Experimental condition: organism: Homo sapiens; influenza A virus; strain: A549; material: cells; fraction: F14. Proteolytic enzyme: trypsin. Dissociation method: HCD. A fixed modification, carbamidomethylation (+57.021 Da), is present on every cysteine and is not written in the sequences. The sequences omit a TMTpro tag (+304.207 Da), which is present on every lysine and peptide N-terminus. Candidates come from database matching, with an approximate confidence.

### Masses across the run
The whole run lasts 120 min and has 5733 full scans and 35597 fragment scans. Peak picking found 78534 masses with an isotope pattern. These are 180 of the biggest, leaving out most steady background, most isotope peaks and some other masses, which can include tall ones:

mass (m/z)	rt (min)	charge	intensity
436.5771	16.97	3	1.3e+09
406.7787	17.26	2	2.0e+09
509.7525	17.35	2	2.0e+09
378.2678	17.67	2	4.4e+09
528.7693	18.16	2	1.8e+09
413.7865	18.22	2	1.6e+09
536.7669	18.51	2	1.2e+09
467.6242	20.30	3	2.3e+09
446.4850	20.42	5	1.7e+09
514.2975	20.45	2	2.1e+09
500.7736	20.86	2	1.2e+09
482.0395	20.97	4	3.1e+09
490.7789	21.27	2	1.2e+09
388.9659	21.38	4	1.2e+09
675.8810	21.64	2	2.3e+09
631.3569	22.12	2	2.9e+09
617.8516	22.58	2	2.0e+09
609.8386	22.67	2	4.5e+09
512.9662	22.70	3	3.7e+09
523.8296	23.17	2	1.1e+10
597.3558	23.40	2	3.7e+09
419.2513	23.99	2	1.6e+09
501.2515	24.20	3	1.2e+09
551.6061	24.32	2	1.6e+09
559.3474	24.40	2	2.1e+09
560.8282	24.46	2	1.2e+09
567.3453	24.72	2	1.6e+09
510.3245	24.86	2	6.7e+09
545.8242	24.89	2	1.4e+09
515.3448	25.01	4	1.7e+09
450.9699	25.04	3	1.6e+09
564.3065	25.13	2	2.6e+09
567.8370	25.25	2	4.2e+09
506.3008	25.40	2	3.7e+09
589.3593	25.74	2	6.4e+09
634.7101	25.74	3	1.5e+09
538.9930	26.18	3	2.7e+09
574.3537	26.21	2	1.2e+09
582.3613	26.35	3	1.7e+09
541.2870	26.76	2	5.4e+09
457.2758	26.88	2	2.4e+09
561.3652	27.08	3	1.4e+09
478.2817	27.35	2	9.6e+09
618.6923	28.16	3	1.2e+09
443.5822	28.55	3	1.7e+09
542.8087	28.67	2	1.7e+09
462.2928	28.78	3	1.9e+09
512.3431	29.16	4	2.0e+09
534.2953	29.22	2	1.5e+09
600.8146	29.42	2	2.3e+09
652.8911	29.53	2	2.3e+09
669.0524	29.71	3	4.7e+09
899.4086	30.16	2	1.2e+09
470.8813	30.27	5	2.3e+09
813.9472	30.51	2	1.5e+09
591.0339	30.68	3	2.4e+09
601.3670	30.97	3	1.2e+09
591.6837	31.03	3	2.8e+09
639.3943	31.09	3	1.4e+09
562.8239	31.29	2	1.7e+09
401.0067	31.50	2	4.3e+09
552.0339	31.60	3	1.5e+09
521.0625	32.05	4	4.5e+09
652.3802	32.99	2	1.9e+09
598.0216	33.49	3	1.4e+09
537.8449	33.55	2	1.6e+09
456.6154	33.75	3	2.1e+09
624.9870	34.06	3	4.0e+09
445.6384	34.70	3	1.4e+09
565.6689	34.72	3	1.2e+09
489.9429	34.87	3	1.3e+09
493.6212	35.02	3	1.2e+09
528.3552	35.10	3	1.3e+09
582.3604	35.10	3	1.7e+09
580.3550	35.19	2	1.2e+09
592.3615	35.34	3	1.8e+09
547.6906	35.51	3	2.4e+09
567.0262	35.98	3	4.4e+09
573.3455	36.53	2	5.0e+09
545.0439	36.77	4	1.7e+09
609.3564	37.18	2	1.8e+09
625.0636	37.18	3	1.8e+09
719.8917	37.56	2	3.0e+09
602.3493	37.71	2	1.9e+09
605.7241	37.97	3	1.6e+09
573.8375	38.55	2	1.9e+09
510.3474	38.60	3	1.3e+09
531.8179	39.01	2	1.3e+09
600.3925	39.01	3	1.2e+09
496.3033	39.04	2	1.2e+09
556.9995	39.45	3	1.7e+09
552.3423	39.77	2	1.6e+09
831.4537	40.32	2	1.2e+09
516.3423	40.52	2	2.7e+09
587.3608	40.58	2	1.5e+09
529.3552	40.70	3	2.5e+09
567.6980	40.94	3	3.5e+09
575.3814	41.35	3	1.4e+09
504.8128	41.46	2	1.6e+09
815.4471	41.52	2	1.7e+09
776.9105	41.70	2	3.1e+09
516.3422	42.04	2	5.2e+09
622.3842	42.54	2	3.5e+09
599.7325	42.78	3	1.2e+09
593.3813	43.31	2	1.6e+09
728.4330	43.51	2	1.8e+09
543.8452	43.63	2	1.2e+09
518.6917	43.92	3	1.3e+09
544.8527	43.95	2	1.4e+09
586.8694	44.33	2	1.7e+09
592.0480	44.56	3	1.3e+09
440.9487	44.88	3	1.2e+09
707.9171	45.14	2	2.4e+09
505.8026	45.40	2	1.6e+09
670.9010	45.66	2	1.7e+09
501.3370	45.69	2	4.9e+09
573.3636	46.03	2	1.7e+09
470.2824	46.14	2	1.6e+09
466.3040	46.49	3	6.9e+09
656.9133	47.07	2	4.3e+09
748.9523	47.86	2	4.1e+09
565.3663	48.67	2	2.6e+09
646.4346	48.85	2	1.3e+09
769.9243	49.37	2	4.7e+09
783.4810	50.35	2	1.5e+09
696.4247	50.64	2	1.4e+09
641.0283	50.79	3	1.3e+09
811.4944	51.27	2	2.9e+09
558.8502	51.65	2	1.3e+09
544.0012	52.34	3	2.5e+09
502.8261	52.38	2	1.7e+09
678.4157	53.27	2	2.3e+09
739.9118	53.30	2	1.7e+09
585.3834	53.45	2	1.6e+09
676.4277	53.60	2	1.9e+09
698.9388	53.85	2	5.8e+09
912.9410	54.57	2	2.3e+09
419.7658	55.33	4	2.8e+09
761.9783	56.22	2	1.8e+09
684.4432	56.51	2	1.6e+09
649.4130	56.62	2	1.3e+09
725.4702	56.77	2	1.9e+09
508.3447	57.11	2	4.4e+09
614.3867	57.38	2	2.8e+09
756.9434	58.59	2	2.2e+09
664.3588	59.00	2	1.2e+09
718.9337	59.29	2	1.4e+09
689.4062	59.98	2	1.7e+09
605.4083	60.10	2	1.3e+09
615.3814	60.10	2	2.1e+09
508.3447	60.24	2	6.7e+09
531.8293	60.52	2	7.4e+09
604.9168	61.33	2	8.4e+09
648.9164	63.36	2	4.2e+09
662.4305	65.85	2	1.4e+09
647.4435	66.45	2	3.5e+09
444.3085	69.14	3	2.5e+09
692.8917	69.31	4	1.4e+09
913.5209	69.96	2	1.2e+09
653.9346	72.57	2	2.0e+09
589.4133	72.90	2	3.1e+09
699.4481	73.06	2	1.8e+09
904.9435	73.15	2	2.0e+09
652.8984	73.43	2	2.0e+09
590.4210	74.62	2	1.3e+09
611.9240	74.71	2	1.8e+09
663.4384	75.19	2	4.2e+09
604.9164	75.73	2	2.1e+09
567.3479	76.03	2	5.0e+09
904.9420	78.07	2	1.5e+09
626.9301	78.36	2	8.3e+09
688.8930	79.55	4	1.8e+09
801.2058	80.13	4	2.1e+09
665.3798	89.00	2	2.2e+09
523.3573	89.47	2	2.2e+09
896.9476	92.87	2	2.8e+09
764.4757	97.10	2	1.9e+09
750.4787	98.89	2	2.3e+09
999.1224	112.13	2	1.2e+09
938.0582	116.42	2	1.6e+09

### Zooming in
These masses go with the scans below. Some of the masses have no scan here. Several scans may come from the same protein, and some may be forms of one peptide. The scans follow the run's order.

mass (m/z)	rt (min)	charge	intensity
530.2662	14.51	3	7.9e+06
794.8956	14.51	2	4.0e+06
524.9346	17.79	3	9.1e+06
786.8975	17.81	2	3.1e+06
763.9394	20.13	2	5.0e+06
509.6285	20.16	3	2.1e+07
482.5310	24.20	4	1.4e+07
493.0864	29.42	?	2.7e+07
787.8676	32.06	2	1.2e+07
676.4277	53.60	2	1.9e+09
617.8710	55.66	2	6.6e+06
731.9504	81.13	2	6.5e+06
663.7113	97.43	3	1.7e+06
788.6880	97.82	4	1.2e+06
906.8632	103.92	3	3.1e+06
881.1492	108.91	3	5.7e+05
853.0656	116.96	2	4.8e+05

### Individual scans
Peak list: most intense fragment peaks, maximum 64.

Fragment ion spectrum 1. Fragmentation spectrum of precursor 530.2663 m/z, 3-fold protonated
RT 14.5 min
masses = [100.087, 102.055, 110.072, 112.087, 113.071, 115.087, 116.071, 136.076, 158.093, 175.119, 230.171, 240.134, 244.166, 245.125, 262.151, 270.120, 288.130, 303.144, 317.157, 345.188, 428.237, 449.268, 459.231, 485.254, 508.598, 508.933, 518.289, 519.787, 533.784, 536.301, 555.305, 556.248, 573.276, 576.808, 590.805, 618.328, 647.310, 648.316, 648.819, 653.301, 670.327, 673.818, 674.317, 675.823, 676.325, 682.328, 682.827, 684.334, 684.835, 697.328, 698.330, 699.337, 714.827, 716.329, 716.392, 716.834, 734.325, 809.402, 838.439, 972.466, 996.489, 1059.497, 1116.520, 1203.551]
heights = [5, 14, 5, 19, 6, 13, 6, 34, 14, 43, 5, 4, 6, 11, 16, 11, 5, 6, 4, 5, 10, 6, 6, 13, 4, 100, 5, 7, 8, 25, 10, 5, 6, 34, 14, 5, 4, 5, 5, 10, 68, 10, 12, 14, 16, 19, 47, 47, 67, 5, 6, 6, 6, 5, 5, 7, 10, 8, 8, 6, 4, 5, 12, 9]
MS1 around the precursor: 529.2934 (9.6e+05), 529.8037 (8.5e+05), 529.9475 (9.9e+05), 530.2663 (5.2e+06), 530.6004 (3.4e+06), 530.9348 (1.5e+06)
Sequences that fit:
* SGSYRPNNM(ox)SR | very strong
From: Chromodomain-helicase-DNA-binding protein 2 (CHD2, O14647)
Peak labels: 508.933: p-CH4SO^3+, 670.327: y6-CH4SO, 175.119: y1, 136.076: imm. Y, 536.301: b3, 112.087: imm. R-NH3, 262.151: y2, 590.805: b8^2+, 158.093: y1-NH3, 245.125: y2-NH3, 428.237: b5^2+, 734.325: y6, 533.784: b7^2+, 838.439: b5-NH3, 449.268: b2, 459.231: y4-CH4SO, 573.276: y5-CH4SO, 518.289: b3-H2O, 345.188: y3-CH4SO

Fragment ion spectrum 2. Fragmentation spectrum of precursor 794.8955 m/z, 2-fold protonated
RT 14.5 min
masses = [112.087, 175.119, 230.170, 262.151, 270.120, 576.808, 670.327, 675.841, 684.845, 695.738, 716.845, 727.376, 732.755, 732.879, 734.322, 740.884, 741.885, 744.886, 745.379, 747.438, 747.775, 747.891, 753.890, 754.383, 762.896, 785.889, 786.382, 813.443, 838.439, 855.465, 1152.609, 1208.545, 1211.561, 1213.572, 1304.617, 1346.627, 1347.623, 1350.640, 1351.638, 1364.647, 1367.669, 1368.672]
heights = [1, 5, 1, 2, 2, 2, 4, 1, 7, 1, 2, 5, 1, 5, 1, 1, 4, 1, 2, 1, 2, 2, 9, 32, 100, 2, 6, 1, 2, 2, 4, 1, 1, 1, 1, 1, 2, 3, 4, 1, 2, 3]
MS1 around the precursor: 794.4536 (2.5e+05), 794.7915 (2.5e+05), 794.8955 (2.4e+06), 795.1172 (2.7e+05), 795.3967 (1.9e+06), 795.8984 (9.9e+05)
The same neutral mass as scan 1, at another charge and at about the same time. The peaks in common include that scan's y1, y2 and y6.
Sequences that fit:
* SGSYRPNNM(ox)SR | strong
From: Chromodomain-helicase-DNA-binding protein 2 (CHD2, O14647)
Peak labels: 762.896: p-CH4SO^2+, 786.382: p-NH3^2+, 175.119: y1, 670.327: y6-CH4SO, 855.465: b5, 785.889: p-H2O^2+, 262.151: y2, 838.439: b5-NH3, 112.087: imm. R-NH3, 734.322: y6

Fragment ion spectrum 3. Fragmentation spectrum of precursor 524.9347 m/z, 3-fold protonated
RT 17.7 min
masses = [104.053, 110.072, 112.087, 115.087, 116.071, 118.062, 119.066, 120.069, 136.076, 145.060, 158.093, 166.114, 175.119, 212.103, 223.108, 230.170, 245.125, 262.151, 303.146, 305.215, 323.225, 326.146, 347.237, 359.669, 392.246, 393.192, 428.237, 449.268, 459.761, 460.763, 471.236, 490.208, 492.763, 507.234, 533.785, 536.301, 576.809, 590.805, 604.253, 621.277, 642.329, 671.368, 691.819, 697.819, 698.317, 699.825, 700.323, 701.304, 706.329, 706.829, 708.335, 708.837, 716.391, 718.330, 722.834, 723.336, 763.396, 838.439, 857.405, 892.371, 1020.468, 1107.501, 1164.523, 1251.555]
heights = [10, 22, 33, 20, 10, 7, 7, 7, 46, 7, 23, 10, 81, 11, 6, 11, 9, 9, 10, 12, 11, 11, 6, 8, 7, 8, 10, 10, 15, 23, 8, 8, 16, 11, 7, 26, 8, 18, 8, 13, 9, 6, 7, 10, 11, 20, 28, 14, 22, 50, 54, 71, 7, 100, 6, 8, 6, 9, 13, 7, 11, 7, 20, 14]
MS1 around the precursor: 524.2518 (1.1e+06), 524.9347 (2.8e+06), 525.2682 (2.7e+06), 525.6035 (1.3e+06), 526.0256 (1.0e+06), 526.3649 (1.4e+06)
Relative to scan 2, this peptide measures about 15.99 Da lighter. Shared peaks include scan 2's y1 and y2. Moved by the same mass: scan 2's y6 to 718.330.
Sequences that fit:
* SGSYRPNNMSR | very strong
From: Chromodomain-helicase-DNA-binding protein 2 (CHD2, O14647)
Peak labels: 718.330: y6, 175.119: y1, 136.076: imm. Y, 112.087: imm. R-NH3, 700.323: y6-H2O, 536.301: b3, 158.093: y1-NH3, 1164.523: y10-NH3, 590.805: b8^2+, 701.304: y6-NH3, 857.405: y7-NH3, 621.277: y5, 305.215: tag ion, 507.234: y4, 1020.468: y8-NH3, 212.103: internal PN, 326.146: internal PNN, 104.053: imm. M, 449.268: b2, 428.237: b5^2+, 262.151: y2, 245.125: y2-NH3, 838.439: b5-NH3, 604.253: y5-NH3, 359.669: y6^2+, 393.192: y3, 490.208: y4-NH3, 1107.501: y9-NH3, 533.785: b7^2+, 392.246: b1, 145.060: internal GS

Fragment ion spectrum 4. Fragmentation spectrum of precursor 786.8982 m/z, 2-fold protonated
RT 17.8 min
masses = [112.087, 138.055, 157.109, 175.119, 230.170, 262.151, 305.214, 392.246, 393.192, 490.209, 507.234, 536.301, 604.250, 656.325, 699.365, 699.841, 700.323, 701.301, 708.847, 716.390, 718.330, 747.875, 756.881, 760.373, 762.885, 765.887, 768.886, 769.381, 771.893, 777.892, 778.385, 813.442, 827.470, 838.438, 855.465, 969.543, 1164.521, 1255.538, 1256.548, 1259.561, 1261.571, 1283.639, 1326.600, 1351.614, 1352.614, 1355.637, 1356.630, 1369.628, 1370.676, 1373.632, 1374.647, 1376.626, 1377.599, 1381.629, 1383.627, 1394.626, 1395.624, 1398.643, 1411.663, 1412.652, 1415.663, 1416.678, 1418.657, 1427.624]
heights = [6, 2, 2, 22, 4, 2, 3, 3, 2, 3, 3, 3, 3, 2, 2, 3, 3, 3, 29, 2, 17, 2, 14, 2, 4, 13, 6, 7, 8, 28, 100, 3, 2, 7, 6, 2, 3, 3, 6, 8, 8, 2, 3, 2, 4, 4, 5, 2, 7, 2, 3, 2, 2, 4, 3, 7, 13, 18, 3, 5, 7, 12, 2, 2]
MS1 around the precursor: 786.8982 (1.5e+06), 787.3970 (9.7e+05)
The same neutral mass as scan 3, at another charge and at about the same time. Recurring here: scan 3's b1, b3, y1, y2, y3, y4 and y6.
Sequences that fit:
* SGSYRPNNMSR | very strong
From: Chromodomain-helicase-DNA-binding protein 2 (CHD2, O14647)
Peak labels: 778.385: p-NH3^2+, 777.892: p-H2O^2+, 175.119: y1, 718.330: y6, 838.438: b5-NH3, 855.465: b5, 112.087: imm. R-NH3, 699.841: b10^2+, 490.209: y4-NH3, 392.246: b1, 536.301: b3, 305.214: tag ion, 701.301: y6-NH3, 507.234: y4, 1164.521: y10-NH3, 604.250: y5-NH3, 700.323: y6-H2O, 699.365: b4, 157.109: y1-H2O, 262.151: y2, 656.325: b9^2+, 393.192: y3, 827.470: a5

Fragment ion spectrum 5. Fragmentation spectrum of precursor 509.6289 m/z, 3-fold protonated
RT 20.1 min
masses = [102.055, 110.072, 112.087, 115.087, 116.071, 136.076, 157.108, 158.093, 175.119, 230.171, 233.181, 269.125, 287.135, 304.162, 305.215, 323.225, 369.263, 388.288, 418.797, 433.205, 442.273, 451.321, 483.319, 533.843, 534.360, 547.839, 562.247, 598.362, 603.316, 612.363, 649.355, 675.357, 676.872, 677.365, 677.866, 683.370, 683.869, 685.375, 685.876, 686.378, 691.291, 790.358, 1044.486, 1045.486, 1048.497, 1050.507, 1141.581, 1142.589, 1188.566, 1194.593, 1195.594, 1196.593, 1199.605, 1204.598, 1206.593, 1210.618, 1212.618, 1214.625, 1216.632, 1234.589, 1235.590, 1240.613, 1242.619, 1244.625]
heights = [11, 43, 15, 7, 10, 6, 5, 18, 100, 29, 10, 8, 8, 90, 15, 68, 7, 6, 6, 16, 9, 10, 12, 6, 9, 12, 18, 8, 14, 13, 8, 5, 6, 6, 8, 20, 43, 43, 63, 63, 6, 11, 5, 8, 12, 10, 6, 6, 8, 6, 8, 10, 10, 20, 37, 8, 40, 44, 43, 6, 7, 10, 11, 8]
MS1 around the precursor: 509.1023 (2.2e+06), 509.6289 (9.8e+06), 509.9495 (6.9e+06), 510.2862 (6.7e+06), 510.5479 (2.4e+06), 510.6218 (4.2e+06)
Sequences that fit:
* KVEEEER | very strong
From: Chromodomain-helicase-DNA-binding protein 2 (CHD2, O14647) (or a close relative)
Peak labels: 175.119: y1, 304.162: y2, 562.247: y4, 158.093: y1-NH3, 433.205: y3, 112.087: imm. R-NH3, 305.215: tag ion, 612.363: b5^2+, 547.839: b4^2+, 483.319: b3^2+, 102.055: imm. E, 790.358: y6, 287.135: y2-NH3, 369.263: b1^2+, 691.291: y5, 418.797: b2^2+, 157.108: y1-H2O

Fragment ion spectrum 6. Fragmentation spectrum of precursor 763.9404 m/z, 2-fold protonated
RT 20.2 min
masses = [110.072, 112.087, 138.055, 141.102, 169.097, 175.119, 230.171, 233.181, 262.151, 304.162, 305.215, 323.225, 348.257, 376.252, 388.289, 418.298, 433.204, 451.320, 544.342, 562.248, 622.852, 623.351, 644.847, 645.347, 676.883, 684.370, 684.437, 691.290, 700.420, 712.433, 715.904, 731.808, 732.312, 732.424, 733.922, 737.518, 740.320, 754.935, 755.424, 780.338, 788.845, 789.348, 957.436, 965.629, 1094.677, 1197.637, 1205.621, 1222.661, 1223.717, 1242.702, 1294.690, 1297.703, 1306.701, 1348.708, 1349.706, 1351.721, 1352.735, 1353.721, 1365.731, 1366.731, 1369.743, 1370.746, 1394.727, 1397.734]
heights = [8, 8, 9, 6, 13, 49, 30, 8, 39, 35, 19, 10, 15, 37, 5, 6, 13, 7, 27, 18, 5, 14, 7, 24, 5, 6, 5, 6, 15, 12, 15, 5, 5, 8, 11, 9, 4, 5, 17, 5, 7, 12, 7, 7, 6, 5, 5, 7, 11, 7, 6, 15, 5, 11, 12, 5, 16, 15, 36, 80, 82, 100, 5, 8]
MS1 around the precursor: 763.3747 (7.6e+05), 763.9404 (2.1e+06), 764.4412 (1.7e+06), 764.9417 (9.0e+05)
The same neutral mass as scan 5, at another charge and at about the same time. Shared peaks include that scan's y1, y2, y3, y4 and y5.
Sequences that fit:
* KVEEEER | very strong
From: Chromodomain-helicase-DNA-binding protein 2 (CHD2, O14647) (or a close relative)
Peak labels: 175.119: y1, 304.162: y2, 305.215: tag ion, 562.248: y4, 755.424: p-NH3^2+, 433.204: y3, 1223.717: b5, 737.518: b1, 112.087: imm. R-NH3, 965.629: b3, 1094.677: b4, 691.290: y5, 754.935: p-H2O^2+, 676.883: b6^2+

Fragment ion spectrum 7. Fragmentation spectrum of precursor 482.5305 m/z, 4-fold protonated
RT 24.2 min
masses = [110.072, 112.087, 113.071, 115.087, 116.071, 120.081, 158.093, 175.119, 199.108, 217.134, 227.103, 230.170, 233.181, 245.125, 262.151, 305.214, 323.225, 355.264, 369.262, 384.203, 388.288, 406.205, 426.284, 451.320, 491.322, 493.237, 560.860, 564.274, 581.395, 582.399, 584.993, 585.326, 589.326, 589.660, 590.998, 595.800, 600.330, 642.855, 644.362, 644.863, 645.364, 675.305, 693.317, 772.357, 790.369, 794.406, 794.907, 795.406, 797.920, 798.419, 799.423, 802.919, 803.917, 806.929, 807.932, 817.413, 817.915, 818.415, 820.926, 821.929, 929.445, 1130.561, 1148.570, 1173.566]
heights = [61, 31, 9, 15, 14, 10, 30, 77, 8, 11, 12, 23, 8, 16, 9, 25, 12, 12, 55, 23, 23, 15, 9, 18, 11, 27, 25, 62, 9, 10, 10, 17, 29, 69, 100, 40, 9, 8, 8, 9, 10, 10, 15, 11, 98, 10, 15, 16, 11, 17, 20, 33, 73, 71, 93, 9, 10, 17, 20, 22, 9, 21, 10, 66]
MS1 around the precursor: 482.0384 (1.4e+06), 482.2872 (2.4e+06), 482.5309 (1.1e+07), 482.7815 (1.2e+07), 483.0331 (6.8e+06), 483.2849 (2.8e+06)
Sequences that fit:
* KPFRPEASGSSR | very strong
From: Chromodomain-helicase-DNA-binding protein 2 (CHD2, O14647)
Peak labels: 790.369: y8, 175.119: y1, 1173.566: y11-NH3, 564.274: y6, 369.262: b1^2+, 595.800: y11^2+, 112.087: imm. R-NH3, 158.093: y1-NH3, 493.237: y5, 305.214: tag ion, 560.860: b4-NH3^2+, 245.125: y2-NH3, 693.317: y7, 406.205: y4, 772.357: y8-H2O, 491.322: b3^2+, 675.305: y7-H2O, 120.081: imm. F, 262.151: y2, 929.445: y9-NH3

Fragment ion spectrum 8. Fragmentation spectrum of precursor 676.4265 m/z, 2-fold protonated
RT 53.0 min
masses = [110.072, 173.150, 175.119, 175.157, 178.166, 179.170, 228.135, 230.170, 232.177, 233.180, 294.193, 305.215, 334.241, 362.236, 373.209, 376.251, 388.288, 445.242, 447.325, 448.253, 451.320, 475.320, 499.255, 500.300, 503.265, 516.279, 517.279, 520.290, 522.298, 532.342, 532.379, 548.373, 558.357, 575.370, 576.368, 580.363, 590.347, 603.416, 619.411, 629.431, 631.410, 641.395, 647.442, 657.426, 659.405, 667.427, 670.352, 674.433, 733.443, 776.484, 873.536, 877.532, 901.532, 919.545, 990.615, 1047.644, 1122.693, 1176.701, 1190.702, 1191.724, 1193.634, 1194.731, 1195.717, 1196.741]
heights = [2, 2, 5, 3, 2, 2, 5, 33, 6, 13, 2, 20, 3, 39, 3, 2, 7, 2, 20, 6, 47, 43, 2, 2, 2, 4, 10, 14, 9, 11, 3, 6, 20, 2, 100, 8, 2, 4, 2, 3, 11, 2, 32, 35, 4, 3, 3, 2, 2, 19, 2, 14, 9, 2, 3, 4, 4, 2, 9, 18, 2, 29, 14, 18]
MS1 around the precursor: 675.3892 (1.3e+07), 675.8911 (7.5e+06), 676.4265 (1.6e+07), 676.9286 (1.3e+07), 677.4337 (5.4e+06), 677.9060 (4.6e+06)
Sequences that fit:
* GITVPEK | weak
From: Serine--tRNA ligase, cytoplasmic (SARS1, P49591), if the peptide is right
Peak labels: 576.368: b3, 451.320: y1, 475.320: b2, 362.236: b1, 657.426: b4-H2O, 447.325: a2, 305.215: tag ion, 558.357: b3-H2O, 776.484: y4, 877.532: y5, 901.532: b6, 580.363: y2, 548.373: a3, 659.405: y3-H2O, 990.615: y6, 334.241: a1, 667.427: p-H2O^2+, 873.536: a6

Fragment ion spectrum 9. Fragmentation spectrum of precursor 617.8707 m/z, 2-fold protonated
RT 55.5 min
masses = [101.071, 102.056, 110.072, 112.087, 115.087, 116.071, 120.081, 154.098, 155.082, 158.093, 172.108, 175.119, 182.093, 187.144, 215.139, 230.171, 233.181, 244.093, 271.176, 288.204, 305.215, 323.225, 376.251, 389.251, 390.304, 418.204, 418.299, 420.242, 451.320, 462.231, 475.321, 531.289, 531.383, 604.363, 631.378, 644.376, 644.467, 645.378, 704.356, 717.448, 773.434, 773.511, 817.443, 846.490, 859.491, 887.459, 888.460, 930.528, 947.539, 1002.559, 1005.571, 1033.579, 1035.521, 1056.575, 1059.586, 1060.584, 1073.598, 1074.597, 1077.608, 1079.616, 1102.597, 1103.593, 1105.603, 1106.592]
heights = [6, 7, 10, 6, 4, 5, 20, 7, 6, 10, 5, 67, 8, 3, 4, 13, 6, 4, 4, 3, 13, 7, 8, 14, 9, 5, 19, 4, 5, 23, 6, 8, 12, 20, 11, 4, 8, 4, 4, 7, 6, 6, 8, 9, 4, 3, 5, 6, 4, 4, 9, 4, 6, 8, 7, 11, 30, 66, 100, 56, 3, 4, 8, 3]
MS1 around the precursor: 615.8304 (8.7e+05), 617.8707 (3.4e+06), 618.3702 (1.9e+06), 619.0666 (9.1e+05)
Sequences that fit:
* IILEGTER | strong
From: Guanine nucleotide exchange factor C9orf72 (C9orf72, Q96LT7)
Peak labels: 175.119: y1, 462.231: y4, 418.299: b1, 305.215: tag ion, 531.383: b2, 158.093: y1-NH3, 390.304: a1, 817.443: y7, 644.467: b3, 102.056: imm. E, 112.087: imm. R-NH3, 773.511: b4, 704.356: y6

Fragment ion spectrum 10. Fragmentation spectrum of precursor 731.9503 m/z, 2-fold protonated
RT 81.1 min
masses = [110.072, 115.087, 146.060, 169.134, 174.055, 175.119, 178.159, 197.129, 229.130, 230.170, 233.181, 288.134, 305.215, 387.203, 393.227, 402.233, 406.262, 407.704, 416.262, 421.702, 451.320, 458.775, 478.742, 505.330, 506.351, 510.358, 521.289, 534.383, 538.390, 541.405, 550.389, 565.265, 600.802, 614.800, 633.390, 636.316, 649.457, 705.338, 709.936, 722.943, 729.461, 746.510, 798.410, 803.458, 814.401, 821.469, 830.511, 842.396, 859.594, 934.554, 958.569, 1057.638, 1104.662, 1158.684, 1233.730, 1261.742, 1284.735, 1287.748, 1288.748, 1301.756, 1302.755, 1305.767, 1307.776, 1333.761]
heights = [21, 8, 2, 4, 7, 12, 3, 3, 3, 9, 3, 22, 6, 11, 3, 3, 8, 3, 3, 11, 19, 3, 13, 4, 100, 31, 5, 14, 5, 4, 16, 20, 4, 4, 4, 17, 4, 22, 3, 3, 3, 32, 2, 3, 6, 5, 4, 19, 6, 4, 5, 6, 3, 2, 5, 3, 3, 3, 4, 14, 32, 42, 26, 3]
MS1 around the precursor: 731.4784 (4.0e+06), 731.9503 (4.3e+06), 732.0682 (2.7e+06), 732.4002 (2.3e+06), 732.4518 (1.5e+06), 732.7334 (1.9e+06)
Sequences that fit:
* TVQTSLLGLAR | strong
From: Neurobeachin-like protein 2 (NBEAL2, Q6ZNJ1)
Peak labels: 175.119: y1, 406.262: b1, 1057.638: y10, 305.215: tag ion, 958.569: y9, 821.469: b5, 633.390: b3, 934.554: b6, 505.330: b2, 830.511: y8, 416.262: y4, 1104.662: b8, 803.458: b5-H2O, 229.130: y2-NH3, 722.943: p-H2O^2+, 729.461: y7

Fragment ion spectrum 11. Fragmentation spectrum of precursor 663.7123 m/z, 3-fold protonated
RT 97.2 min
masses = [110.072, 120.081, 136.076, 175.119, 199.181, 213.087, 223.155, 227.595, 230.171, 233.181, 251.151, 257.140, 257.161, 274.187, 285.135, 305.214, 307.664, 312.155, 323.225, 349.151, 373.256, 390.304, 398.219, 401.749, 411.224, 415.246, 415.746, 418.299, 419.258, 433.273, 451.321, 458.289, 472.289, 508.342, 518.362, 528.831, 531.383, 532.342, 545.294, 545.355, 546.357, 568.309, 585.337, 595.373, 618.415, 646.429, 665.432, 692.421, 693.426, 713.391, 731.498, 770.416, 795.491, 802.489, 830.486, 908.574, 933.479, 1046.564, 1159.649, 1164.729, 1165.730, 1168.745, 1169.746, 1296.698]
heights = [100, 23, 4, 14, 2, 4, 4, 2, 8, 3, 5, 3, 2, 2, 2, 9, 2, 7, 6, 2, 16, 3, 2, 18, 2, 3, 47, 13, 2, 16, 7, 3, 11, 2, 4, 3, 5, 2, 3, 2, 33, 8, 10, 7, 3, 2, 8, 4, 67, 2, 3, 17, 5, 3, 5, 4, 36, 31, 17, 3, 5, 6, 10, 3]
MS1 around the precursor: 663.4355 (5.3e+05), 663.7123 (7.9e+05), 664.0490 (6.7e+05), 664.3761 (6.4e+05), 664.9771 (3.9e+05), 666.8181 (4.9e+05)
Sequences that fit:
* QLFHLIYGQPDVVR | very strong
From: Neurobeachin-like protein 2 (NBEAL2, Q6ZNJ1)
Peak labels: 110.072: imm. H, 693.426: b3, 415.746: b4^2+, 933.479: y8, 546.357: b2, 1046.564: y9, 120.081: imm. F, 770.416: y7, 1159.649: y10, 433.273: b1, 373.256: y3, 175.119: y1, 472.289: b5^2+, 585.337: y5, 305.214: tag ion, 568.309: y5-NH3, 665.432: a3, 312.155: internal PDV, 251.151: internal HL, 830.486: b4, 136.076: imm. Y, 223.155: internal HL-CO, 518.362: a2, 213.087: internal PD, 1296.698: y11, 257.140: internal FH-CO, 802.489: a4, 528.831: b6^2+, 285.135: internal FH, 349.151: internal YGQ, 411.224: internal PDVV, 274.187: y2, 257.161: y2-NH3, 398.219: internal LFH, 713.391: y6
Likely interfering peptide: LLSISGK [z=2] - 451.321: y1, 508.342: y2, 531.383: b2, 595.373: y3, 618.415: b3, 731.498: b4, 795.491: y5, 908.574: y6

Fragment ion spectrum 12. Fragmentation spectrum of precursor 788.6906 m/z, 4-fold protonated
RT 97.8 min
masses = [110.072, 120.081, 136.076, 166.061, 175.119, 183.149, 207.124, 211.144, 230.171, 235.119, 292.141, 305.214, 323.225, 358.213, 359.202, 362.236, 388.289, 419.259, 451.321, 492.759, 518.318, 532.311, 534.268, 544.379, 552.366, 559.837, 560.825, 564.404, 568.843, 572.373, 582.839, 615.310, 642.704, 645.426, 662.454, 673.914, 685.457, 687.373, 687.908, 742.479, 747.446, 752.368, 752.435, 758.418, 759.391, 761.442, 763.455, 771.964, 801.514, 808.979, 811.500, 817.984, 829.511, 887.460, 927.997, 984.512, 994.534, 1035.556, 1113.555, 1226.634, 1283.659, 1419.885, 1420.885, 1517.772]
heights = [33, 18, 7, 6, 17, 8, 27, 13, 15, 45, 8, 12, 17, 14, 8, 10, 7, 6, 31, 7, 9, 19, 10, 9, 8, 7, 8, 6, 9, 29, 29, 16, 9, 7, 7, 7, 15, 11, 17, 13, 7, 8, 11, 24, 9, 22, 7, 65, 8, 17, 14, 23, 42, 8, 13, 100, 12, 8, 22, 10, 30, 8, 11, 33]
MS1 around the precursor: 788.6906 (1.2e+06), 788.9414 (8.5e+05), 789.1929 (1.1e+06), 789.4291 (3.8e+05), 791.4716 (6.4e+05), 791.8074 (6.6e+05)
Sequences that fit:
* GPILGSPHTPLFLPHGLEPEAGGTLPSR | very strong
From: Histone deacetylase 7 (HDAC7, Q8WUI4)
Peak labels: 984.512: y10, 235.119: internal PH, 829.511: b6, 110.072: imm. H, 1517.772: y15, 1283.659: y13, 572.373: b3, 582.839: b9^2+, 207.124: internal PH-CO, 758.418: y8, 817.984: b13^2+, 761.442: b12^2+, 1113.555: y11, 532.311: b8^2+, 120.081: imm. F, 687.908: b11^2+, 175.119: y1, 808.979: b13-H2O^2+, 685.457: b4, 811.500: b6-H2O, 358.213: internal PLF, 211.144: internal PI, 742.479: b5, 994.534: y19^2+, 305.214: tag ion, 687.373: y7, 752.435: b12-H2O^2+, 534.268: internal PHGLE, 362.236: b1, 1226.634: y12, 759.391: y15^2+, 642.704: b16^3+, 544.379: a3, 292.141: internal PHG, 801.514: a6, 887.460: y9, 183.149: internal PI-CO, 359.202: y3, 492.759: y10^2+

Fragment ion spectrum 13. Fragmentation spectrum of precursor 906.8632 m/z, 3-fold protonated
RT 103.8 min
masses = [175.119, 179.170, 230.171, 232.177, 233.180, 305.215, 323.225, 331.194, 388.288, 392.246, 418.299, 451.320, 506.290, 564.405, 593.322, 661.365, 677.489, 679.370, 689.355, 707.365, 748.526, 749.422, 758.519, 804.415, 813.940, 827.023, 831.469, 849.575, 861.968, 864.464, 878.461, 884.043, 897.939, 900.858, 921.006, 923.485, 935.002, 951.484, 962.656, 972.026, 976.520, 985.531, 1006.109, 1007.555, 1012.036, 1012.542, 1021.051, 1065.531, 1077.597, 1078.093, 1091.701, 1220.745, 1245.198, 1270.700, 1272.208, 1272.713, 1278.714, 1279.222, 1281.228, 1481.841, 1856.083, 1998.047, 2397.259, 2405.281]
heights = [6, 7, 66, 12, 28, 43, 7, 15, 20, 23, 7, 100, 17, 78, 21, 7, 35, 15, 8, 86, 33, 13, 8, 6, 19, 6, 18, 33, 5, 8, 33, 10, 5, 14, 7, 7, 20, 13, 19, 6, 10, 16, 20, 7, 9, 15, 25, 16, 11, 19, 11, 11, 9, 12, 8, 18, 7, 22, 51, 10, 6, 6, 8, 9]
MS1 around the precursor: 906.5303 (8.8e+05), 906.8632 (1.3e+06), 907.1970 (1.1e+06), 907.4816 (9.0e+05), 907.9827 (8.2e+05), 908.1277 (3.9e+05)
Sequences that fit:
* SNSNPFNKEELTAILK isolated at M+1 | very strong
From: Chromodomain-helicase-DNA-binding protein 2 (CHD2, O14647)
Peak labels: 451.320: y1, 707.365: b4, 564.405: y2, 305.215: tag ion, 677.489: y3, 748.526: y4, 849.575: y5, 878.461: b10^2+, 1021.051: b13^2+, 392.246: b1, 593.322: b3, 1006.109: y12^2+, 935.002: b11^2+, 813.940: b9^2+, 1078.093: b14^2+ iso1, 962.656: y6, 506.290: b2, 985.531: b12^2+, 1065.531: b7, 1012.542: b13-NH3^2+, 679.370: a4, 900.858: p-NH3^3+, 749.422: b8^2+, 951.484: b6, 1220.745: y8, 1091.701: y7, 1077.597: b14^2+, 976.520: b12-H2O^2+, 884.043: y10^2+, 1012.036: b13-H2O^2+, 689.355: b4-H2O, 827.023: y9^2+, 804.415: b5

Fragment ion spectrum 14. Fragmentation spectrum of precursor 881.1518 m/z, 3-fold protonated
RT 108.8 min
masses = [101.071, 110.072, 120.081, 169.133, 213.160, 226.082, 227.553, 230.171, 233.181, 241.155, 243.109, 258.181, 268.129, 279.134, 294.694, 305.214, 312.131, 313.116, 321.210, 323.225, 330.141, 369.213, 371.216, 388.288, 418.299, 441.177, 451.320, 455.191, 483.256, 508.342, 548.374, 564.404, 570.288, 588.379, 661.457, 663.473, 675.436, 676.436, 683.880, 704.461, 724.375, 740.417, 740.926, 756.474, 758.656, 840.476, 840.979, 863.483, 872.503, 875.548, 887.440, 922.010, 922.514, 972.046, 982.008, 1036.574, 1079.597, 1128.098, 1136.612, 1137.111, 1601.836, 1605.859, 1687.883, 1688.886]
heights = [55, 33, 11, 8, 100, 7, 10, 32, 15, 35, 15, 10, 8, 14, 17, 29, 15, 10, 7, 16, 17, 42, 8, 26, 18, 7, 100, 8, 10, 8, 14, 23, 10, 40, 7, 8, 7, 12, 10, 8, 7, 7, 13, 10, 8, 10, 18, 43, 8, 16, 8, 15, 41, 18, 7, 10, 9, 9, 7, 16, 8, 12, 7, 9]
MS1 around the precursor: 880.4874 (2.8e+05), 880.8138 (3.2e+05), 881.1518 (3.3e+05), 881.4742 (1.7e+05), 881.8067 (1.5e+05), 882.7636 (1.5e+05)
Sequences that fit: unidentified

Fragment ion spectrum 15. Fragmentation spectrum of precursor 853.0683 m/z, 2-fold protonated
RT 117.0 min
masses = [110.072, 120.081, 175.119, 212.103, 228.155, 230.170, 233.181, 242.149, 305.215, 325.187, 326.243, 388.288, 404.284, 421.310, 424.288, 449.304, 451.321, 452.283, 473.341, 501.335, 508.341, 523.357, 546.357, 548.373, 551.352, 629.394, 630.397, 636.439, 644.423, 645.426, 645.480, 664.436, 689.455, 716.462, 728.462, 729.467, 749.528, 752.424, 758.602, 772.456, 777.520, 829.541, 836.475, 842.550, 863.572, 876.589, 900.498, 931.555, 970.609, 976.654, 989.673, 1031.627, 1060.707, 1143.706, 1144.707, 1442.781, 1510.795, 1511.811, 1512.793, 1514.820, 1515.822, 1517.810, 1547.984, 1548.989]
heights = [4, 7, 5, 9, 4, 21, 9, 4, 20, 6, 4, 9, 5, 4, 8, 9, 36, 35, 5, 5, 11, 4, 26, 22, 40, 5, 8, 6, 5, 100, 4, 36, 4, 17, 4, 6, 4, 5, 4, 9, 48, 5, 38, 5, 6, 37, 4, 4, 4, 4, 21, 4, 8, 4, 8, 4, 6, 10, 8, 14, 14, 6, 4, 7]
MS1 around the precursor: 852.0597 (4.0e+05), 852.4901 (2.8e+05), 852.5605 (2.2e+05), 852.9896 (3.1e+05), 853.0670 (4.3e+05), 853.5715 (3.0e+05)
Sequences that fit:
* FVILVLAPPK | very strong
From: Solute carrier family 4 member 11 (SLC4A11, Q8NBS3)
Peak labels: 645.426: y3, 777.520: b4, 551.352: b2, 876.589: b5, 451.321: y1, 664.436: b3, 452.283: b1, 548.373: y2, 989.673: b6, 305.215: tag ion, 716.462: y4, 1060.707: b7, 424.288: a1, 120.081: imm. F, 636.439: a3, 829.541: y5, 523.357: a2, 326.243: internal VIL, 749.528: a4

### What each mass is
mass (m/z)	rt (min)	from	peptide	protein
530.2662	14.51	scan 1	SGSYRPNNM(ox)SR	CHD2
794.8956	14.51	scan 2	SGSYRPNNM(ox)SR	CHD2
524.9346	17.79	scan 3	SGSYRPNNMSR	CHD2
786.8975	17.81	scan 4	SGSYRPNNMSR	CHD2
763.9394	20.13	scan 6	KVEEEER	CHD2 (or a close relative)
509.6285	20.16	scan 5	KVEEEER	CHD2 (or a close relative)
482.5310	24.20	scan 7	KPFRPEASGSSR	CHD2
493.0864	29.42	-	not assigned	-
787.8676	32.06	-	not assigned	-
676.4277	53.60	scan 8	GITVPEK (uncertain)	SARS1, if the peptide is right
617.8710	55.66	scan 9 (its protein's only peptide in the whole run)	IILEGTER	C9orf72 (rests on one peptide)
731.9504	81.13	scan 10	TVQTSLLGLAR	NBEAL2
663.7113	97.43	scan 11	QLFHLIYGQPDVVR	NBEAL2
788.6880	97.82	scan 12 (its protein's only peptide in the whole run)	GPILGSPHTPLFLPHGLEPEAGGTLPSR	HDAC7 (rests on one peptide)
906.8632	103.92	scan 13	SNSNPFNKEELTAILK isolated at M+1	CHD2
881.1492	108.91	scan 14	not assigned	-
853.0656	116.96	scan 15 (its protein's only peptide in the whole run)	FVILVLAPPK	SLC4A11 (rests on one peptide)

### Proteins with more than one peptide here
- Scans 1, 2, 3, 4, 5, 6, 7 and 13: 4 peptides of Chromodomain-helicase-DNA-binding protein 2 (CHD2, O14647). These scans cover residues 958-973, 1054-1060, 1577-1588 and 1686-1696 of its 1828 residues. 1 of the peptides could also come from a close relative.
- Scans 10 and 11: 2 peptides of Neurobeachin-like protein 2 (NBEAL2, Q6ZNJ1). These scans cover residues 1088-1098 and 1263-1276 of its 2754 residues.